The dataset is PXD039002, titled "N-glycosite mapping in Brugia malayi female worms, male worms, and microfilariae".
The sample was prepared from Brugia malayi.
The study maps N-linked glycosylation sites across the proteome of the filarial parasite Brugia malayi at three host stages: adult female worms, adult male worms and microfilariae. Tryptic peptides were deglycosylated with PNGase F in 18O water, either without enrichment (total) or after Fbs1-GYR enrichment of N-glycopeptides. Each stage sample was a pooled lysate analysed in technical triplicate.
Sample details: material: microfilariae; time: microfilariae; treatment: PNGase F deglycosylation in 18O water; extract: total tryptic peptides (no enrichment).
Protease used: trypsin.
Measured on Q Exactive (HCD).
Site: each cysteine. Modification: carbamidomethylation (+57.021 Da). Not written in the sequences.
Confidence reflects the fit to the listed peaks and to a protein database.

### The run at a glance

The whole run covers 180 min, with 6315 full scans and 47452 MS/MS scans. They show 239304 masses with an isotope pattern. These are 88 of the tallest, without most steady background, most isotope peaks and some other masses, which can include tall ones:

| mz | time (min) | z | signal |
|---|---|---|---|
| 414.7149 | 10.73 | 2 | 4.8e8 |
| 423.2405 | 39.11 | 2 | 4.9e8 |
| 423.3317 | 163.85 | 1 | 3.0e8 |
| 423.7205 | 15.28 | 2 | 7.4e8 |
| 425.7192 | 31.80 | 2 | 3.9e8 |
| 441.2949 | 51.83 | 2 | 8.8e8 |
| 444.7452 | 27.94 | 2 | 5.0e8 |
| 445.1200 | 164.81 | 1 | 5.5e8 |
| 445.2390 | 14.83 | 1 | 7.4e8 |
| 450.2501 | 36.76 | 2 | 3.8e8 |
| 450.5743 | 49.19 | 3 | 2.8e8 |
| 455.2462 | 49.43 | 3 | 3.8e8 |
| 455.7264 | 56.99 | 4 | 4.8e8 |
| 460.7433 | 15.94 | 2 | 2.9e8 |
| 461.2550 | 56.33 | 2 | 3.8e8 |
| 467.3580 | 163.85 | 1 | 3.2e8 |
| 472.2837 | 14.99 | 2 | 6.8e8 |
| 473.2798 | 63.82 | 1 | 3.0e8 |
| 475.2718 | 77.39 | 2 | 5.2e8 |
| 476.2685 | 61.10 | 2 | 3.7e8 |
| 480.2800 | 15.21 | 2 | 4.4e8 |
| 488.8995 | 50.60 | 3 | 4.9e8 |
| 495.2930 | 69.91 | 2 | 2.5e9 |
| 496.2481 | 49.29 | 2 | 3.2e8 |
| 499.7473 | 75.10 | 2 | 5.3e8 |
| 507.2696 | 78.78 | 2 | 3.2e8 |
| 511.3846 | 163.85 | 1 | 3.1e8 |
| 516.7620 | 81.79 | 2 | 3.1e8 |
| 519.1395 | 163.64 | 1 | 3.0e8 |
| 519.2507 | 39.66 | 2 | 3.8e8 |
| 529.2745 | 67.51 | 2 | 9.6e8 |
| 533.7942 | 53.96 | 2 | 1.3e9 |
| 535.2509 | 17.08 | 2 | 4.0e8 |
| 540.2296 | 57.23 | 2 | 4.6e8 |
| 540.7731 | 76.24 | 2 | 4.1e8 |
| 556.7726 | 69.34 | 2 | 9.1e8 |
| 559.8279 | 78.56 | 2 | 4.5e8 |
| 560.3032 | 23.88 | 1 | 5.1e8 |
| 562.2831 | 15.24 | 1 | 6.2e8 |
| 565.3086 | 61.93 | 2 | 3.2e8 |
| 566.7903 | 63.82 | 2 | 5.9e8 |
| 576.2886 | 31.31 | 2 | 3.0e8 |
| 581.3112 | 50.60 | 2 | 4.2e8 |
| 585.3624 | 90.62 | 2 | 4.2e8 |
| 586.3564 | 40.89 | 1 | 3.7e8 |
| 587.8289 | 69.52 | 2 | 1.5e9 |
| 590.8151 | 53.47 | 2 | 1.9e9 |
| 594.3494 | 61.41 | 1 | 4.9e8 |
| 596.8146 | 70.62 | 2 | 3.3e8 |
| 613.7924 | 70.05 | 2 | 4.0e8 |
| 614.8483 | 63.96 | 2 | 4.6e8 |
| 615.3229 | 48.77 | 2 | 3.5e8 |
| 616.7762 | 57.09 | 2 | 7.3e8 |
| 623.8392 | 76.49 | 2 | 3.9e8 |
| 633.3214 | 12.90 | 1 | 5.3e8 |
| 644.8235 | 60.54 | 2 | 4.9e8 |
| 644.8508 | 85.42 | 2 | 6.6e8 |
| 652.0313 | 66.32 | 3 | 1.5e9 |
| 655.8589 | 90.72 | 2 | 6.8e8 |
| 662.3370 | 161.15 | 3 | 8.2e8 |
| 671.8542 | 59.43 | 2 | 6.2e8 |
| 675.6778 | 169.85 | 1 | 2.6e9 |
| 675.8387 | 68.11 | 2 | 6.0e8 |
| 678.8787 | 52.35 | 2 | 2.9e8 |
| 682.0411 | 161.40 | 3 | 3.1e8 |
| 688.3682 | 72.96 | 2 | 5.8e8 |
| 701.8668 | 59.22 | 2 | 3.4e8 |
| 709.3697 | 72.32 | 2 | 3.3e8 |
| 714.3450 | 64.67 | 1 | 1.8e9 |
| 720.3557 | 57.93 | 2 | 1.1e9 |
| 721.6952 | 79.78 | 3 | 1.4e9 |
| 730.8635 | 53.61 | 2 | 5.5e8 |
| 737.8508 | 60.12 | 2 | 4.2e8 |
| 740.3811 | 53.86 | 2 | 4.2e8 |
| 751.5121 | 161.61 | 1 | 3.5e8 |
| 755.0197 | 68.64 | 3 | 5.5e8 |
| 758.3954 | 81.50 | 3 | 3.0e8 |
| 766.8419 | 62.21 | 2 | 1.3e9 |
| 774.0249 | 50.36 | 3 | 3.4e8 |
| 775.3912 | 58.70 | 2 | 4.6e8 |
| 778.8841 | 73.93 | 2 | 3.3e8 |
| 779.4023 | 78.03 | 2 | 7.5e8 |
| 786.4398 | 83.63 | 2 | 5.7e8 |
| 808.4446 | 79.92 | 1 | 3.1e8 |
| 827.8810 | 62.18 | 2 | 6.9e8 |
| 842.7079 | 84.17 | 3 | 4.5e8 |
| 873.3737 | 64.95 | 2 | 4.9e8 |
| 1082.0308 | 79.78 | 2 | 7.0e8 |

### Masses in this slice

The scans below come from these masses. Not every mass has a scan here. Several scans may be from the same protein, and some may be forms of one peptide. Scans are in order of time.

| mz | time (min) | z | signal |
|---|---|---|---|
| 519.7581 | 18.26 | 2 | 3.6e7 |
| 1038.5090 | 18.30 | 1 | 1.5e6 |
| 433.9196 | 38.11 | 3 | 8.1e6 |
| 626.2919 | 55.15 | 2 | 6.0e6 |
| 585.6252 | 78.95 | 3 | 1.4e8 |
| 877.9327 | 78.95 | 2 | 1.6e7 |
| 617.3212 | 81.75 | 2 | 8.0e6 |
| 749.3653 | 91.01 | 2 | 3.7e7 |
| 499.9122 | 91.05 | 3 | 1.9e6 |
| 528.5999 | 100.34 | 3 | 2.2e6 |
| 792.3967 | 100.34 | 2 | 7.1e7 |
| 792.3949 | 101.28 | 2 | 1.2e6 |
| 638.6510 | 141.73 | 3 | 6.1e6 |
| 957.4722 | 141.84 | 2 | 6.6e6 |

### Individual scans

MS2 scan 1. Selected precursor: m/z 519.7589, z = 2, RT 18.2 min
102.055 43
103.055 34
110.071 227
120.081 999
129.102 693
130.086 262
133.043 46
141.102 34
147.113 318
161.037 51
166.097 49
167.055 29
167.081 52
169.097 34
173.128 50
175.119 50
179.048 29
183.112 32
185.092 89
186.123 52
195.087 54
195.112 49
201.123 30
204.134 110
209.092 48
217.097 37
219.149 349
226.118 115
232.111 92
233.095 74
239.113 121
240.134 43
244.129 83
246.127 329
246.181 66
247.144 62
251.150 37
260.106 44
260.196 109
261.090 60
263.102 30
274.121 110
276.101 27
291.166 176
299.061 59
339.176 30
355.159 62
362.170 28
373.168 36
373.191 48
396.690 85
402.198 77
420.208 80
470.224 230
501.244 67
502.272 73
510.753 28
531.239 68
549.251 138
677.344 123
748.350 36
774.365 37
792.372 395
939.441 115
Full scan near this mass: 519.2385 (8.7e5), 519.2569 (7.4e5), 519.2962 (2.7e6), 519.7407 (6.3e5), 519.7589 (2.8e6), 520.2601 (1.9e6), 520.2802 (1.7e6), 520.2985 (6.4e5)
Labelled peaks: y1 (147.11), y2 (204.13), y3 (291.17), y4 (420.21), y5 (549.25), y6 (677.34), y6++ (339.18), y7 (792.37), y7++ (396.69), y8 (939.44), y8++ (470.22), b2 (247.14), b3 (362.17), b6 (748.35), y1-H2O (129.10), y1-NH3 (130.09), y2-H2O (186.12), y4-H2O (402.20), y5-H2O (531.24), y7-H2O (774.37), a2 (219.15), prec-H2O++ (510.75), int. DK (244.13), int. FD (263.10), int. DKE-H2O (355.16), int. DKE (373.17), imm. E (102.06), imm. F (120.08)
Call: VFDKEESGK
Probability: 0.99

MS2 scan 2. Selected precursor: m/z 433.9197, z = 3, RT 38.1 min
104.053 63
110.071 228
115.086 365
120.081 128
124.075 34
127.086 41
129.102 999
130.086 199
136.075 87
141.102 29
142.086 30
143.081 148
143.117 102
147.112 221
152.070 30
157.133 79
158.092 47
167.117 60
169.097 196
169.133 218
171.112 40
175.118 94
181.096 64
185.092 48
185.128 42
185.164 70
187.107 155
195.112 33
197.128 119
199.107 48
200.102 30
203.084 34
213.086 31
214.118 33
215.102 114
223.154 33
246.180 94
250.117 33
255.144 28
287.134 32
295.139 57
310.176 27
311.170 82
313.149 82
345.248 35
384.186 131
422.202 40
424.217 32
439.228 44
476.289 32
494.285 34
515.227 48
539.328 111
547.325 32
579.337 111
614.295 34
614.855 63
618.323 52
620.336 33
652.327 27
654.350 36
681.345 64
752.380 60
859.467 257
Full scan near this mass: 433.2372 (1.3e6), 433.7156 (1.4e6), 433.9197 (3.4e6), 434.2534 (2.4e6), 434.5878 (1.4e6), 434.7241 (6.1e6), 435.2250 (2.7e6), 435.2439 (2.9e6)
Labelled peaks: y1 (147.11), y2 (246.18), y3 (345.25), y4 (476.29), y5 (547.33), y8 (859.47), y9++ (494.29), y11++ (579.34), y12++ (614.86), b2 (143.08), b3 (200.10), y1-H2O (129.10), y1-NH3 (130.09), a2 (115.09), int. TNA (287.13), int. PTN-H2O (295.14), int. PTN (313.15), int. PTNA (384.19), int. PTNAM (515.23), int. PTNAMV (614.30), imm. M (104.05)
Call: AAGLKPTNAMVVK
Probability: 0.99

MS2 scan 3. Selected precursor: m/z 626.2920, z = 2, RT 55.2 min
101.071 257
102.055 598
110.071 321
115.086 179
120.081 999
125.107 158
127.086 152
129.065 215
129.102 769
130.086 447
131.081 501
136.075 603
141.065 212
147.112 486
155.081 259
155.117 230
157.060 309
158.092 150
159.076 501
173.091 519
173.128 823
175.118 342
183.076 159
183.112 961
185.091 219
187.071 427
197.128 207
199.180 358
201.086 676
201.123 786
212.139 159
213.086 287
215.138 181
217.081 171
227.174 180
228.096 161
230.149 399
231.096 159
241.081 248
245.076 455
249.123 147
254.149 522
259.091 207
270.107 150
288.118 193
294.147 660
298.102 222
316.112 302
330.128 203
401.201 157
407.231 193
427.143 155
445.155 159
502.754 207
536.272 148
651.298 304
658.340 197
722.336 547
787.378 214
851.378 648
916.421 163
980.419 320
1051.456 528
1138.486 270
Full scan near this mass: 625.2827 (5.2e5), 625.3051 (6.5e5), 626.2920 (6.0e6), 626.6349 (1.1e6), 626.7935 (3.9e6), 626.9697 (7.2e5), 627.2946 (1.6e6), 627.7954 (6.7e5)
Labelled peaks: y1 (147.11), y2 (294.15), y3 (407.23), y4 (536.27), y5 (651.30), y6 (722.34), y7 (851.38), y8 (980.42), y9 (1051.46), y10 (1138.49), b2 (201.12), b4 (401.20), y1-H2O (129.10), y1-NH3 (130.09), y2-CH4SO (230.15), y6-CH4SO (658.34), y7-CH4SO (787.38), y8-CH4SO (916.42), b2-H2O (183.11), b3-H2O (254.15), a2 (173.13), int. SAE-H2O (270.11), int. SAE (288.12), int. EAD-H2O (298.10), int. EAD (316.11), int. AEE (330.13), int. EEAD (445.16), imm. E (102.06)
Call: LSAEEADEIM[+15.9949]K
Probability: 0.99

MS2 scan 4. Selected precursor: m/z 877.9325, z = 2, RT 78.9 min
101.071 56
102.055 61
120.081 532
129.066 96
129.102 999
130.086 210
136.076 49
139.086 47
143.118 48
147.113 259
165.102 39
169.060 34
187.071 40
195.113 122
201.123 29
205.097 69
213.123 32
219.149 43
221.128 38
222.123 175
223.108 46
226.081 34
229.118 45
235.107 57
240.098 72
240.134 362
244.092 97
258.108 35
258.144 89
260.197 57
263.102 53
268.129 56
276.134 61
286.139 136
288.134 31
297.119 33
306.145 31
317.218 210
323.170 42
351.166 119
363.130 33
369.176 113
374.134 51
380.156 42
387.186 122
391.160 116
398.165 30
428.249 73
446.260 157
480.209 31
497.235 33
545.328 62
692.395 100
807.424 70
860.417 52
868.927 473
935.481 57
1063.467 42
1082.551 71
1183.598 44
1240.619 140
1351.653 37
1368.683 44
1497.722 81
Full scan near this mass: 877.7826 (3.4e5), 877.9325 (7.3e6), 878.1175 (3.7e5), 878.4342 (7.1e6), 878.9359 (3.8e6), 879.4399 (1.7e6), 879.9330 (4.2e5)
Labelled peaks: y1 (147.11), y2 (260.20), y3 (317.22), y4 (446.26), y5 (545.33), y6 (692.40), y7 (807.42), y8 (935.48), y9 (1082.55), y10 (1183.60), y11 (1240.62), y12 (1368.68), y13 (1497.72), b2 (258.14), b3 (387.19), b9 (1063.47), y1-H2O (129.10), y1-NH3 (130.09), y4-H2O (428.25), y12-NH3 (1351.65), b2-H2O (240.13), b3-H2O (369.18), b4-H2O (497.24), a1 (102.06), prec-H2O++ (868.93), int. EG-H2O (169.06), int. EG (187.07), int. VE-CO (201.12), int. VE (229.12), int. DF-CO (235.11), int. EQ-H2O (240.10), int. QD (244.09), int. EQ (258.11), int. DF (263.10), int. VEG-H2O (268.13), int. FQ (276.13), int. VEG (286.14), int. GTF-H2O (288.13), int. GTF (306.15), int. FQD (391.16), imm. Q (101.07), imm. F (120.08)
Call: EKEQGTFQDFVEGLK
Probability: 0.99

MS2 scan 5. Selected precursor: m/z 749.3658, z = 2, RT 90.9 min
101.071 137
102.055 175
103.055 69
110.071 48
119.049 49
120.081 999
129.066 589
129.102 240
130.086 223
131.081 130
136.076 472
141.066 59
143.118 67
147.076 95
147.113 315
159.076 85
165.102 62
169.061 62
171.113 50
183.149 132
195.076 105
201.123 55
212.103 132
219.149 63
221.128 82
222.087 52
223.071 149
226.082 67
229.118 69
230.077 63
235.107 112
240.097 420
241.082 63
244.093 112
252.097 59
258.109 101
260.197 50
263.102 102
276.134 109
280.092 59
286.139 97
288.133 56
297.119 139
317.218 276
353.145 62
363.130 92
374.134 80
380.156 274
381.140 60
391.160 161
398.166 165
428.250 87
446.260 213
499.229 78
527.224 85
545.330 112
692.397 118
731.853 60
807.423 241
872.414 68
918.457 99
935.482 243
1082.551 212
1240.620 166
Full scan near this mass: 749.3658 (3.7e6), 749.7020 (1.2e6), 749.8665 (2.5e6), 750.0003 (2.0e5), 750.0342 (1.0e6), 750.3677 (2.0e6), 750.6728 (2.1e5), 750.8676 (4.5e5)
Compared with scan 4, this peptide measures about 257.13 Da lighter. Shared peaks include that scan's y3, y4, y5, y6, y7, y8, y9 and y11.
Labelled peaks: y1 (147.11), y2 (260.20), y3 (317.22), y4 (446.26), y5 (545.33), y6 (692.40), y7 (807.42), y8 (935.48), y9 (1082.55), y11 (1240.62), b2 (258.11), y1-H2O (129.10), y1-NH3 (130.09), y4-H2O (428.25), y8-NH3 (918.46), b2-H2O (240.10), b2-NH3 (241.08), b3-H2O (297.12), b4-H2O (398.17), a1 (102.06), int. GT-CO (131.08), int. GT-H2O (141.07), int. GL-CO (143.12), int. GT (159.08), int. GL (171.11), int. VE-CO (201.12), int. VE (229.12), int. DF-CO (235.11), int. QD (244.09), int. DF (263.10), int. FQ (276.13), int. VEG (286.14), int. FQD (391.16), imm. Q (101.07), imm. F (120.08)
Call: EQGTFQDFVEGLK
Probability: 0.99

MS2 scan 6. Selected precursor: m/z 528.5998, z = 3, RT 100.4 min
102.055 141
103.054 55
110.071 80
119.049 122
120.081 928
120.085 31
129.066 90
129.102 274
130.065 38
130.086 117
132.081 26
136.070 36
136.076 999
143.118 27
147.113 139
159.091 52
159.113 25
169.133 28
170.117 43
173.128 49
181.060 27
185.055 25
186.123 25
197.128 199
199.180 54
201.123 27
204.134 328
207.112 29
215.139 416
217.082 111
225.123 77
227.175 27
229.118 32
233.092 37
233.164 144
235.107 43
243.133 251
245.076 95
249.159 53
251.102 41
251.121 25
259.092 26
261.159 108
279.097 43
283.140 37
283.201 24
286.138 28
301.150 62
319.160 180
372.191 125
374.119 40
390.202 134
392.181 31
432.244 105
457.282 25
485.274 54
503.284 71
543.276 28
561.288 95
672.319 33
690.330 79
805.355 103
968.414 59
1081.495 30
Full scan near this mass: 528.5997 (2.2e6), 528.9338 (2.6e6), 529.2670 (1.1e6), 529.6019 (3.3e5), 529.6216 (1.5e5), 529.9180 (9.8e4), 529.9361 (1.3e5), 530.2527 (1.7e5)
Labelled peaks: y1 (147.11), y2 (204.13), y3 (319.16), y4 (432.24), y5 (561.29), y6 (690.33), y7 (805.36), y8 (968.41), y9 (1081.50), b2 (243.13), b3 (390.20), b4 (503.28), y1-H2O (129.10), y1-NH3 (130.09), y2-H2O (186.12), y3-H2O (301.15), y5-H2O (543.28), y6-H2O (672.32), b2-H2O (225.12), b3-H2O (372.19), b4-H2O (485.27), a1 (102.06), a2 (215.14), int. LL-CO (199.18), int. LD-CO (201.12), int. DE-CO (217.08), int. LL (227.18), int. LD (229.12), int. IF-CO (233.16), int. DE (245.08), int. YD-CO (251.10), int. EE (259.09), int. IF (261.16), int. YD (279.10), int. LDG (286.14), int. DEE (374.12), int. LYD (392.18), imm. F (120.08), imm. Y (136.08)
Call: EIFLLYDEELDGK
Probability: 0.99

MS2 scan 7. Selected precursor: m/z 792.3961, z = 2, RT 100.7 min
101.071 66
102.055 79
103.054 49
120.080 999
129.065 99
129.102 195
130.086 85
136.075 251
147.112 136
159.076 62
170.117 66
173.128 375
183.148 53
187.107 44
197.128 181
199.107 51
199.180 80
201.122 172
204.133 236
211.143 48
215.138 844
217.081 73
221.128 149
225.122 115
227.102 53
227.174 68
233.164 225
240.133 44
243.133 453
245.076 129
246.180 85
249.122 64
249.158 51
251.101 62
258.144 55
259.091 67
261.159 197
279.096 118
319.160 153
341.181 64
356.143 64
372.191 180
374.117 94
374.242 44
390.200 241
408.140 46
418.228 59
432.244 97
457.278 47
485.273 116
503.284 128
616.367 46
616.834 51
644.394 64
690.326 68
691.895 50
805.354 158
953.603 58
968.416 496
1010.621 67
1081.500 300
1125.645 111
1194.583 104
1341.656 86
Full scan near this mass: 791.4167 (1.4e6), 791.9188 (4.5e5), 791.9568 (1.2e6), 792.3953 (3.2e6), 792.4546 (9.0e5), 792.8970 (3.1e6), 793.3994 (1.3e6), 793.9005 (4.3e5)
The same neutral mass as scan 6, in a different charge state and at about the same time. Shared peaks include that scan's y1, y2, y3, y4, y6, y7, y8 and y9.
Labelled peaks: y1 (147.11), y2 (204.13), y3 (319.16), y4 (432.24), y6 (690.33), y7 (805.35), y8 (968.42), y9 (1081.50), y10 (1194.58), y11 (1341.66), b2 (243.13), b3 (390.20), b4 (503.28), b5 (616.37), y1-H2O (129.10), y1-NH3 (130.09), y2-NH3 (187.11), b2-H2O (225.12), b3-H2O (372.19), b4-H2O (485.27), a1 (102.06), a2 (215.14), int. LL-CO (199.18), int. DE-CO (217.08), int. LL (227.17), int. IF-CO (233.16), int. DE (245.08), int. YD-CO (251.10), int. EE (259.09), int. IF (261.16), int. YD (279.10), int. DEE (374.12), int. IFL (374.24), int. YDE (408.14), imm. F (120.08), imm. Y (136.08)
Call: EIFLLYDEELDGK
Probability: 0.99

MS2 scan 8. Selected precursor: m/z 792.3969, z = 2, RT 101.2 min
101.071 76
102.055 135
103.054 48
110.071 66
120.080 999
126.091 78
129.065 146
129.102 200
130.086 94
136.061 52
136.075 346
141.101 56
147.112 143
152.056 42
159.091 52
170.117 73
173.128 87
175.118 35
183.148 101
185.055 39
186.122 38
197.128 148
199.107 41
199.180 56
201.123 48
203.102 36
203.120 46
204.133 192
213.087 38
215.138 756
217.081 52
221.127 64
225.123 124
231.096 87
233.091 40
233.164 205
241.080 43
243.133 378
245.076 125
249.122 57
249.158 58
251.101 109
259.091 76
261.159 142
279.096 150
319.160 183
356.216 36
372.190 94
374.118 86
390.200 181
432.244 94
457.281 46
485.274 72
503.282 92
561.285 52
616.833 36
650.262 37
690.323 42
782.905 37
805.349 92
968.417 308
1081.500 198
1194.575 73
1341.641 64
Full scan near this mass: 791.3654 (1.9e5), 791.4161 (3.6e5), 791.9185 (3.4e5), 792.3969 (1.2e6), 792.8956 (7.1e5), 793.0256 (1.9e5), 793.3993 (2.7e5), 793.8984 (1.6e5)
The same precursor as scan 7. Shared peaks include that scan's y3, y4, y6, y7, y8, y9, y10 and y11.
Labelled peaks: y1 (147.11), y2 (204.13), y3 (319.16), y4 (432.24), y5 (561.29), y6 (690.32), y7 (805.35), y8 (968.42), y9 (1081.50), y10 (1194.58), y11 (1341.64), b2 (243.13), b3 (390.20), b4 (503.28), y1-H2O (129.10), y1-NH3 (130.09), y2-H2O (186.12), b2-H2O (225.12), b3-H2O (372.19), b4-H2O (485.27), a1 (102.06), a2 (215.14), int. DE-CO (217.08), int. EE-CO (231.10), int. IF-CO (233.16), int. EE-H2O (241.08), int. DE (245.08), int. YD-CO (251.10), int. EE (259.09), int. IF (261.16), int. YD (279.10), int. DEE (374.12), imm. F (120.08), imm. Y (136.08)
Call: EIFLLYDEELDGK
Probability: 0.99

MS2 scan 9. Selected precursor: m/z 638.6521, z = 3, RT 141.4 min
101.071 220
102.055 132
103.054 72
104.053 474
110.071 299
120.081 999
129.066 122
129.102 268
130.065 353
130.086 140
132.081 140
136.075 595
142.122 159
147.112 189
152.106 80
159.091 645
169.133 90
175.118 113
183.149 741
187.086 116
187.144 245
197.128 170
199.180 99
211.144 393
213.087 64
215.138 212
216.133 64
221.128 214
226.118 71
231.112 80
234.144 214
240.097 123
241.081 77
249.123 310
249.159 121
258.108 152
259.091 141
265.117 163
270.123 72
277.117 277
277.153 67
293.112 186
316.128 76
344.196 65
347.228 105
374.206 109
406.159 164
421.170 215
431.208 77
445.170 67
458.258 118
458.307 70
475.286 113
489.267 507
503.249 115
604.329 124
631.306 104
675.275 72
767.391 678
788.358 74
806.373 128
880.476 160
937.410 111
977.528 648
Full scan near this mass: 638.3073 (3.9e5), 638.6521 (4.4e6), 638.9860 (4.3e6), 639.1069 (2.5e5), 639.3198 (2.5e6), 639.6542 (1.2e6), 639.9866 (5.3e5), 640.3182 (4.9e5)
Labelled peaks: y1 (147.11), y2 (234.14), y3 (347.23), y4 (475.29), y5 (604.33), y6 (767.39), y7 (880.48), y8 (977.53), y8++ (489.27), b2 (215.14), b6 (806.37), b7 (937.41), y1-H2O (129.10), y1-NH3 (130.09), y2-H2O (216.13), y4-NH3 (458.26), b2-H2O (197.13), b3-H2O (344.20), b6-H2O (788.36), a2 (187.14), int. PI-CO (183.15), int. PI (211.14), int. TF-CO (221.13), int. TF-H2O (231.11), int. EQ-H2O (240.10), int. EE-H2O (241.08), int. TF (249.12), int. IY-CO (249.16), int. EQ (258.11), int. EE (259.09), int. YE-CO (265.12), int. FE (277.12), int. IY (277.15), int. YE (293.11), int. EW (316.13), int. PIY (374.21), int. FEE (406.16), int. YEQ (421.17), int. EEW (445.17), int. PIYE (503.25), int. PIYEQ (631.31), imm. Q (101.07), imm. E (102.06), imm. M (104.05), imm. F (120.08), imm. Y (136.08), imm. W (159.09)
Call: LTFEEWMPIYEQLSK
Probability: 0.99

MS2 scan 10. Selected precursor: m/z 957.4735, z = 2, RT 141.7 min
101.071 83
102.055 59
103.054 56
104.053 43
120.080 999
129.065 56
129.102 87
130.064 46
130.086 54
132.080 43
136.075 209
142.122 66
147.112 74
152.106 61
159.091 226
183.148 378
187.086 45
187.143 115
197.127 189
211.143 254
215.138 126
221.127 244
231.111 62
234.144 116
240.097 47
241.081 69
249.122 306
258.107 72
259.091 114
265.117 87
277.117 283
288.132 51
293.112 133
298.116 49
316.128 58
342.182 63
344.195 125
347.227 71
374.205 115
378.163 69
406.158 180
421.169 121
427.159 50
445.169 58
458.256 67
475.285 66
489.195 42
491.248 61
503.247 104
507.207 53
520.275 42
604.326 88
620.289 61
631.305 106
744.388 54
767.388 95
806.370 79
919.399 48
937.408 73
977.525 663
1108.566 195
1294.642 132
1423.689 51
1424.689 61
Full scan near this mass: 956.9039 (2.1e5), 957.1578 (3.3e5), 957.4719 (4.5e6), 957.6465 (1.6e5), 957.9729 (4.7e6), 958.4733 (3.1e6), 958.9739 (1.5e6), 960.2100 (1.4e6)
The same neutral mass as scan 9, at another charge and at about the same time. Shared peaks include scan 9's b7, y1, y2, y3, y4, y5, y6 and y8.
Labelled peaks: y1 (147.11), y2 (234.14), y3 (347.23), y4 (475.29), y5 (604.33), y6 (767.39), y8 (977.53), y9 (1108.57), y10 (1294.64), y11 (1423.69), b2 (215.14), b4 (491.25), b5 (620.29), b6 (806.37), b7 (937.41), y1-H2O (129.10), y1-NH3 (130.09), y4-NH3 (458.26), b2-H2O (197.13), b3-H2O (344.20), b7-H2O (919.40), a2 (187.14), int. PI-CO (183.15), int. PI (211.14), int. TF-CO (221.13), int. TF-H2O (231.11), int. EQ-H2O (240.10), int. EE-H2O (241.08), int. TF (249.12), int. EQ (258.11), int. EE (259.09), int. YE-CO (265.12), int. FE (277.12), int. EW-CO (288.13), int. YE (293.11), int. EW-H2O (298.12), int. EW (316.13), int. MPI (342.18), int. PIY (374.21), int. TFE (378.16), int. FEE (406.16), int. YEQ (421.17), int. EEW-H2O (427.16), int. EEW (445.17), int. PIYE (503.25), int. TFEE (507.21), int. PIYEQ (631.31), int. PIYEQL (744.39), imm. Q (101.07), imm. E (102.06), imm. M (104.05), imm. F (120.08), imm. Y (136.08), imm. W (159.09), y11 M+1 (1424.69)
Call: LTFEEWMPIYEQLSK
Probability: 0.99

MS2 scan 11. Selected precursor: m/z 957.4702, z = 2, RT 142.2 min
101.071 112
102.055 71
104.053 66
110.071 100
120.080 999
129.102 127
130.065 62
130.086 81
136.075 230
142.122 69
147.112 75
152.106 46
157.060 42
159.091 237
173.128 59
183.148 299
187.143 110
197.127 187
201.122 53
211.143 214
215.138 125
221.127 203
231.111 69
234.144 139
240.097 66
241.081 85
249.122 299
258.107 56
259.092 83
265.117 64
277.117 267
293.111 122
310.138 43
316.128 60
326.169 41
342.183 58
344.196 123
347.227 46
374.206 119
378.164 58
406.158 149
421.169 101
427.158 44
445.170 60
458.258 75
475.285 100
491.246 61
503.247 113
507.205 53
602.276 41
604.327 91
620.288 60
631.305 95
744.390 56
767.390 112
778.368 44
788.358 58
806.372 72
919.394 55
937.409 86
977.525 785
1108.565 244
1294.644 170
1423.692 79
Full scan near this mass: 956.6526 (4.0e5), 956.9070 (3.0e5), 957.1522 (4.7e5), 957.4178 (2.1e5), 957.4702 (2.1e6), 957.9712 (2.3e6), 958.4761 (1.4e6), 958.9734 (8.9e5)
The same precursor as scan 10. Recurring here: that scan's y3, y4, y5, y6, y8, y9, y10 and y11.
Labelled peaks: y1 (147.11), y2 (234.14), y3 (347.23), y4 (475.29), y5 (604.33), y6 (767.39), y8 (977.53), y9 (1108.57), y10 (1294.64), y11 (1423.69), b2 (215.14), b4 (491.25), b5 (620.29), b6 (806.37), b7 (937.41), y1-H2O (129.10), y1-NH3 (130.09), y4-NH3 (458.26), b2-H2O (197.13), b3-H2O (344.20), b5-H2O (602.28), b6-H2O (788.36), b7-H2O (919.39), a2 (187.14), a6 (778.37), int. LS-CO (173.13), int. PI-CO (183.15), int. LS (201.12), int. PI (211.14), int. TF-CO (221.13), int. TF-H2O (231.11), int. EQ-H2O (240.10), int. EE-H2O (241.08), int. TF (249.12), int. EQ (258.11), int. EE (259.09), int. YE-CO (265.12), int. FE (277.12), int. YE (293.11), int. EW (316.13), int. MPI (342.18), int. PIY (374.21), int. TFE (378.16), int. FEE (406.16), int. YEQ (421.17), int. EEW-H2O (427.16), int. EEW (445.17), int. PIYE (503.25), int. TFEE (507.21), int. PIYEQ (631.31), int. PIYEQL (744.39), imm. Q (101.07), imm. E (102.06), imm. M (104.05), imm. F (120.08), imm. Y (136.08), imm. W (159.09)
Call: LTFEEWMPIYEQLSK
Probability: 0.99

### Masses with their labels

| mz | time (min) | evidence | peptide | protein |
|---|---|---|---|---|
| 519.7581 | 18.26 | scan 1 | VFDKEESGK | Bma-mlc-3 |
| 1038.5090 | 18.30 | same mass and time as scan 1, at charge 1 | VFDKEESGK | Bma-mlc-3 |
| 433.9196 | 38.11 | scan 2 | AAGLKPTNAMVVK | Bma-mlc-3 |
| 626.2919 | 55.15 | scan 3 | LSAEEADEIM[+15.9949]K | Bma-mlc-3 |
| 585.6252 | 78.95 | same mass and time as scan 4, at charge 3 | EKEQGTFQDFVEGLK | Bma-mlc-3 |
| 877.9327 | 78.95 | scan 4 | EKEQGTFQDFVEGLK | Bma-mlc-3 |
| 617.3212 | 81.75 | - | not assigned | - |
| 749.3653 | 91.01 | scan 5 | EQGTFQDFVEGLK | Bma-mlc-3 |
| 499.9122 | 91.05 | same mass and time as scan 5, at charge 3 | EQGTFQDFVEGLK | Bma-mlc-3 |
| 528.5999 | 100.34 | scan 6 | EIFLLYDEELDGK | Bma-mlc-3 |
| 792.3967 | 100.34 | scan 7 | EIFLLYDEELDGK | Bma-mlc-3 |
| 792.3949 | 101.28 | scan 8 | EIFLLYDEELDGK | Bma-mlc-3 |
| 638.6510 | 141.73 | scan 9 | LTFEEWMPIYEQLSK | Bma-mlc-3 |
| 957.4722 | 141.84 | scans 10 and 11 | LTFEEWMPIYEQLSK | Bma-mlc-3 |

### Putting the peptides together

- Scans 1, 2, 3, 4, 5, 6, 7, 8, 9, 10 and 11: 7 peptides of BMA-MLC-3 (Bma-mlc-3, A0A4E9F0X4). These scans cover residues 9-21, 33-45, 59-97 and 114-124 of its 150 residues.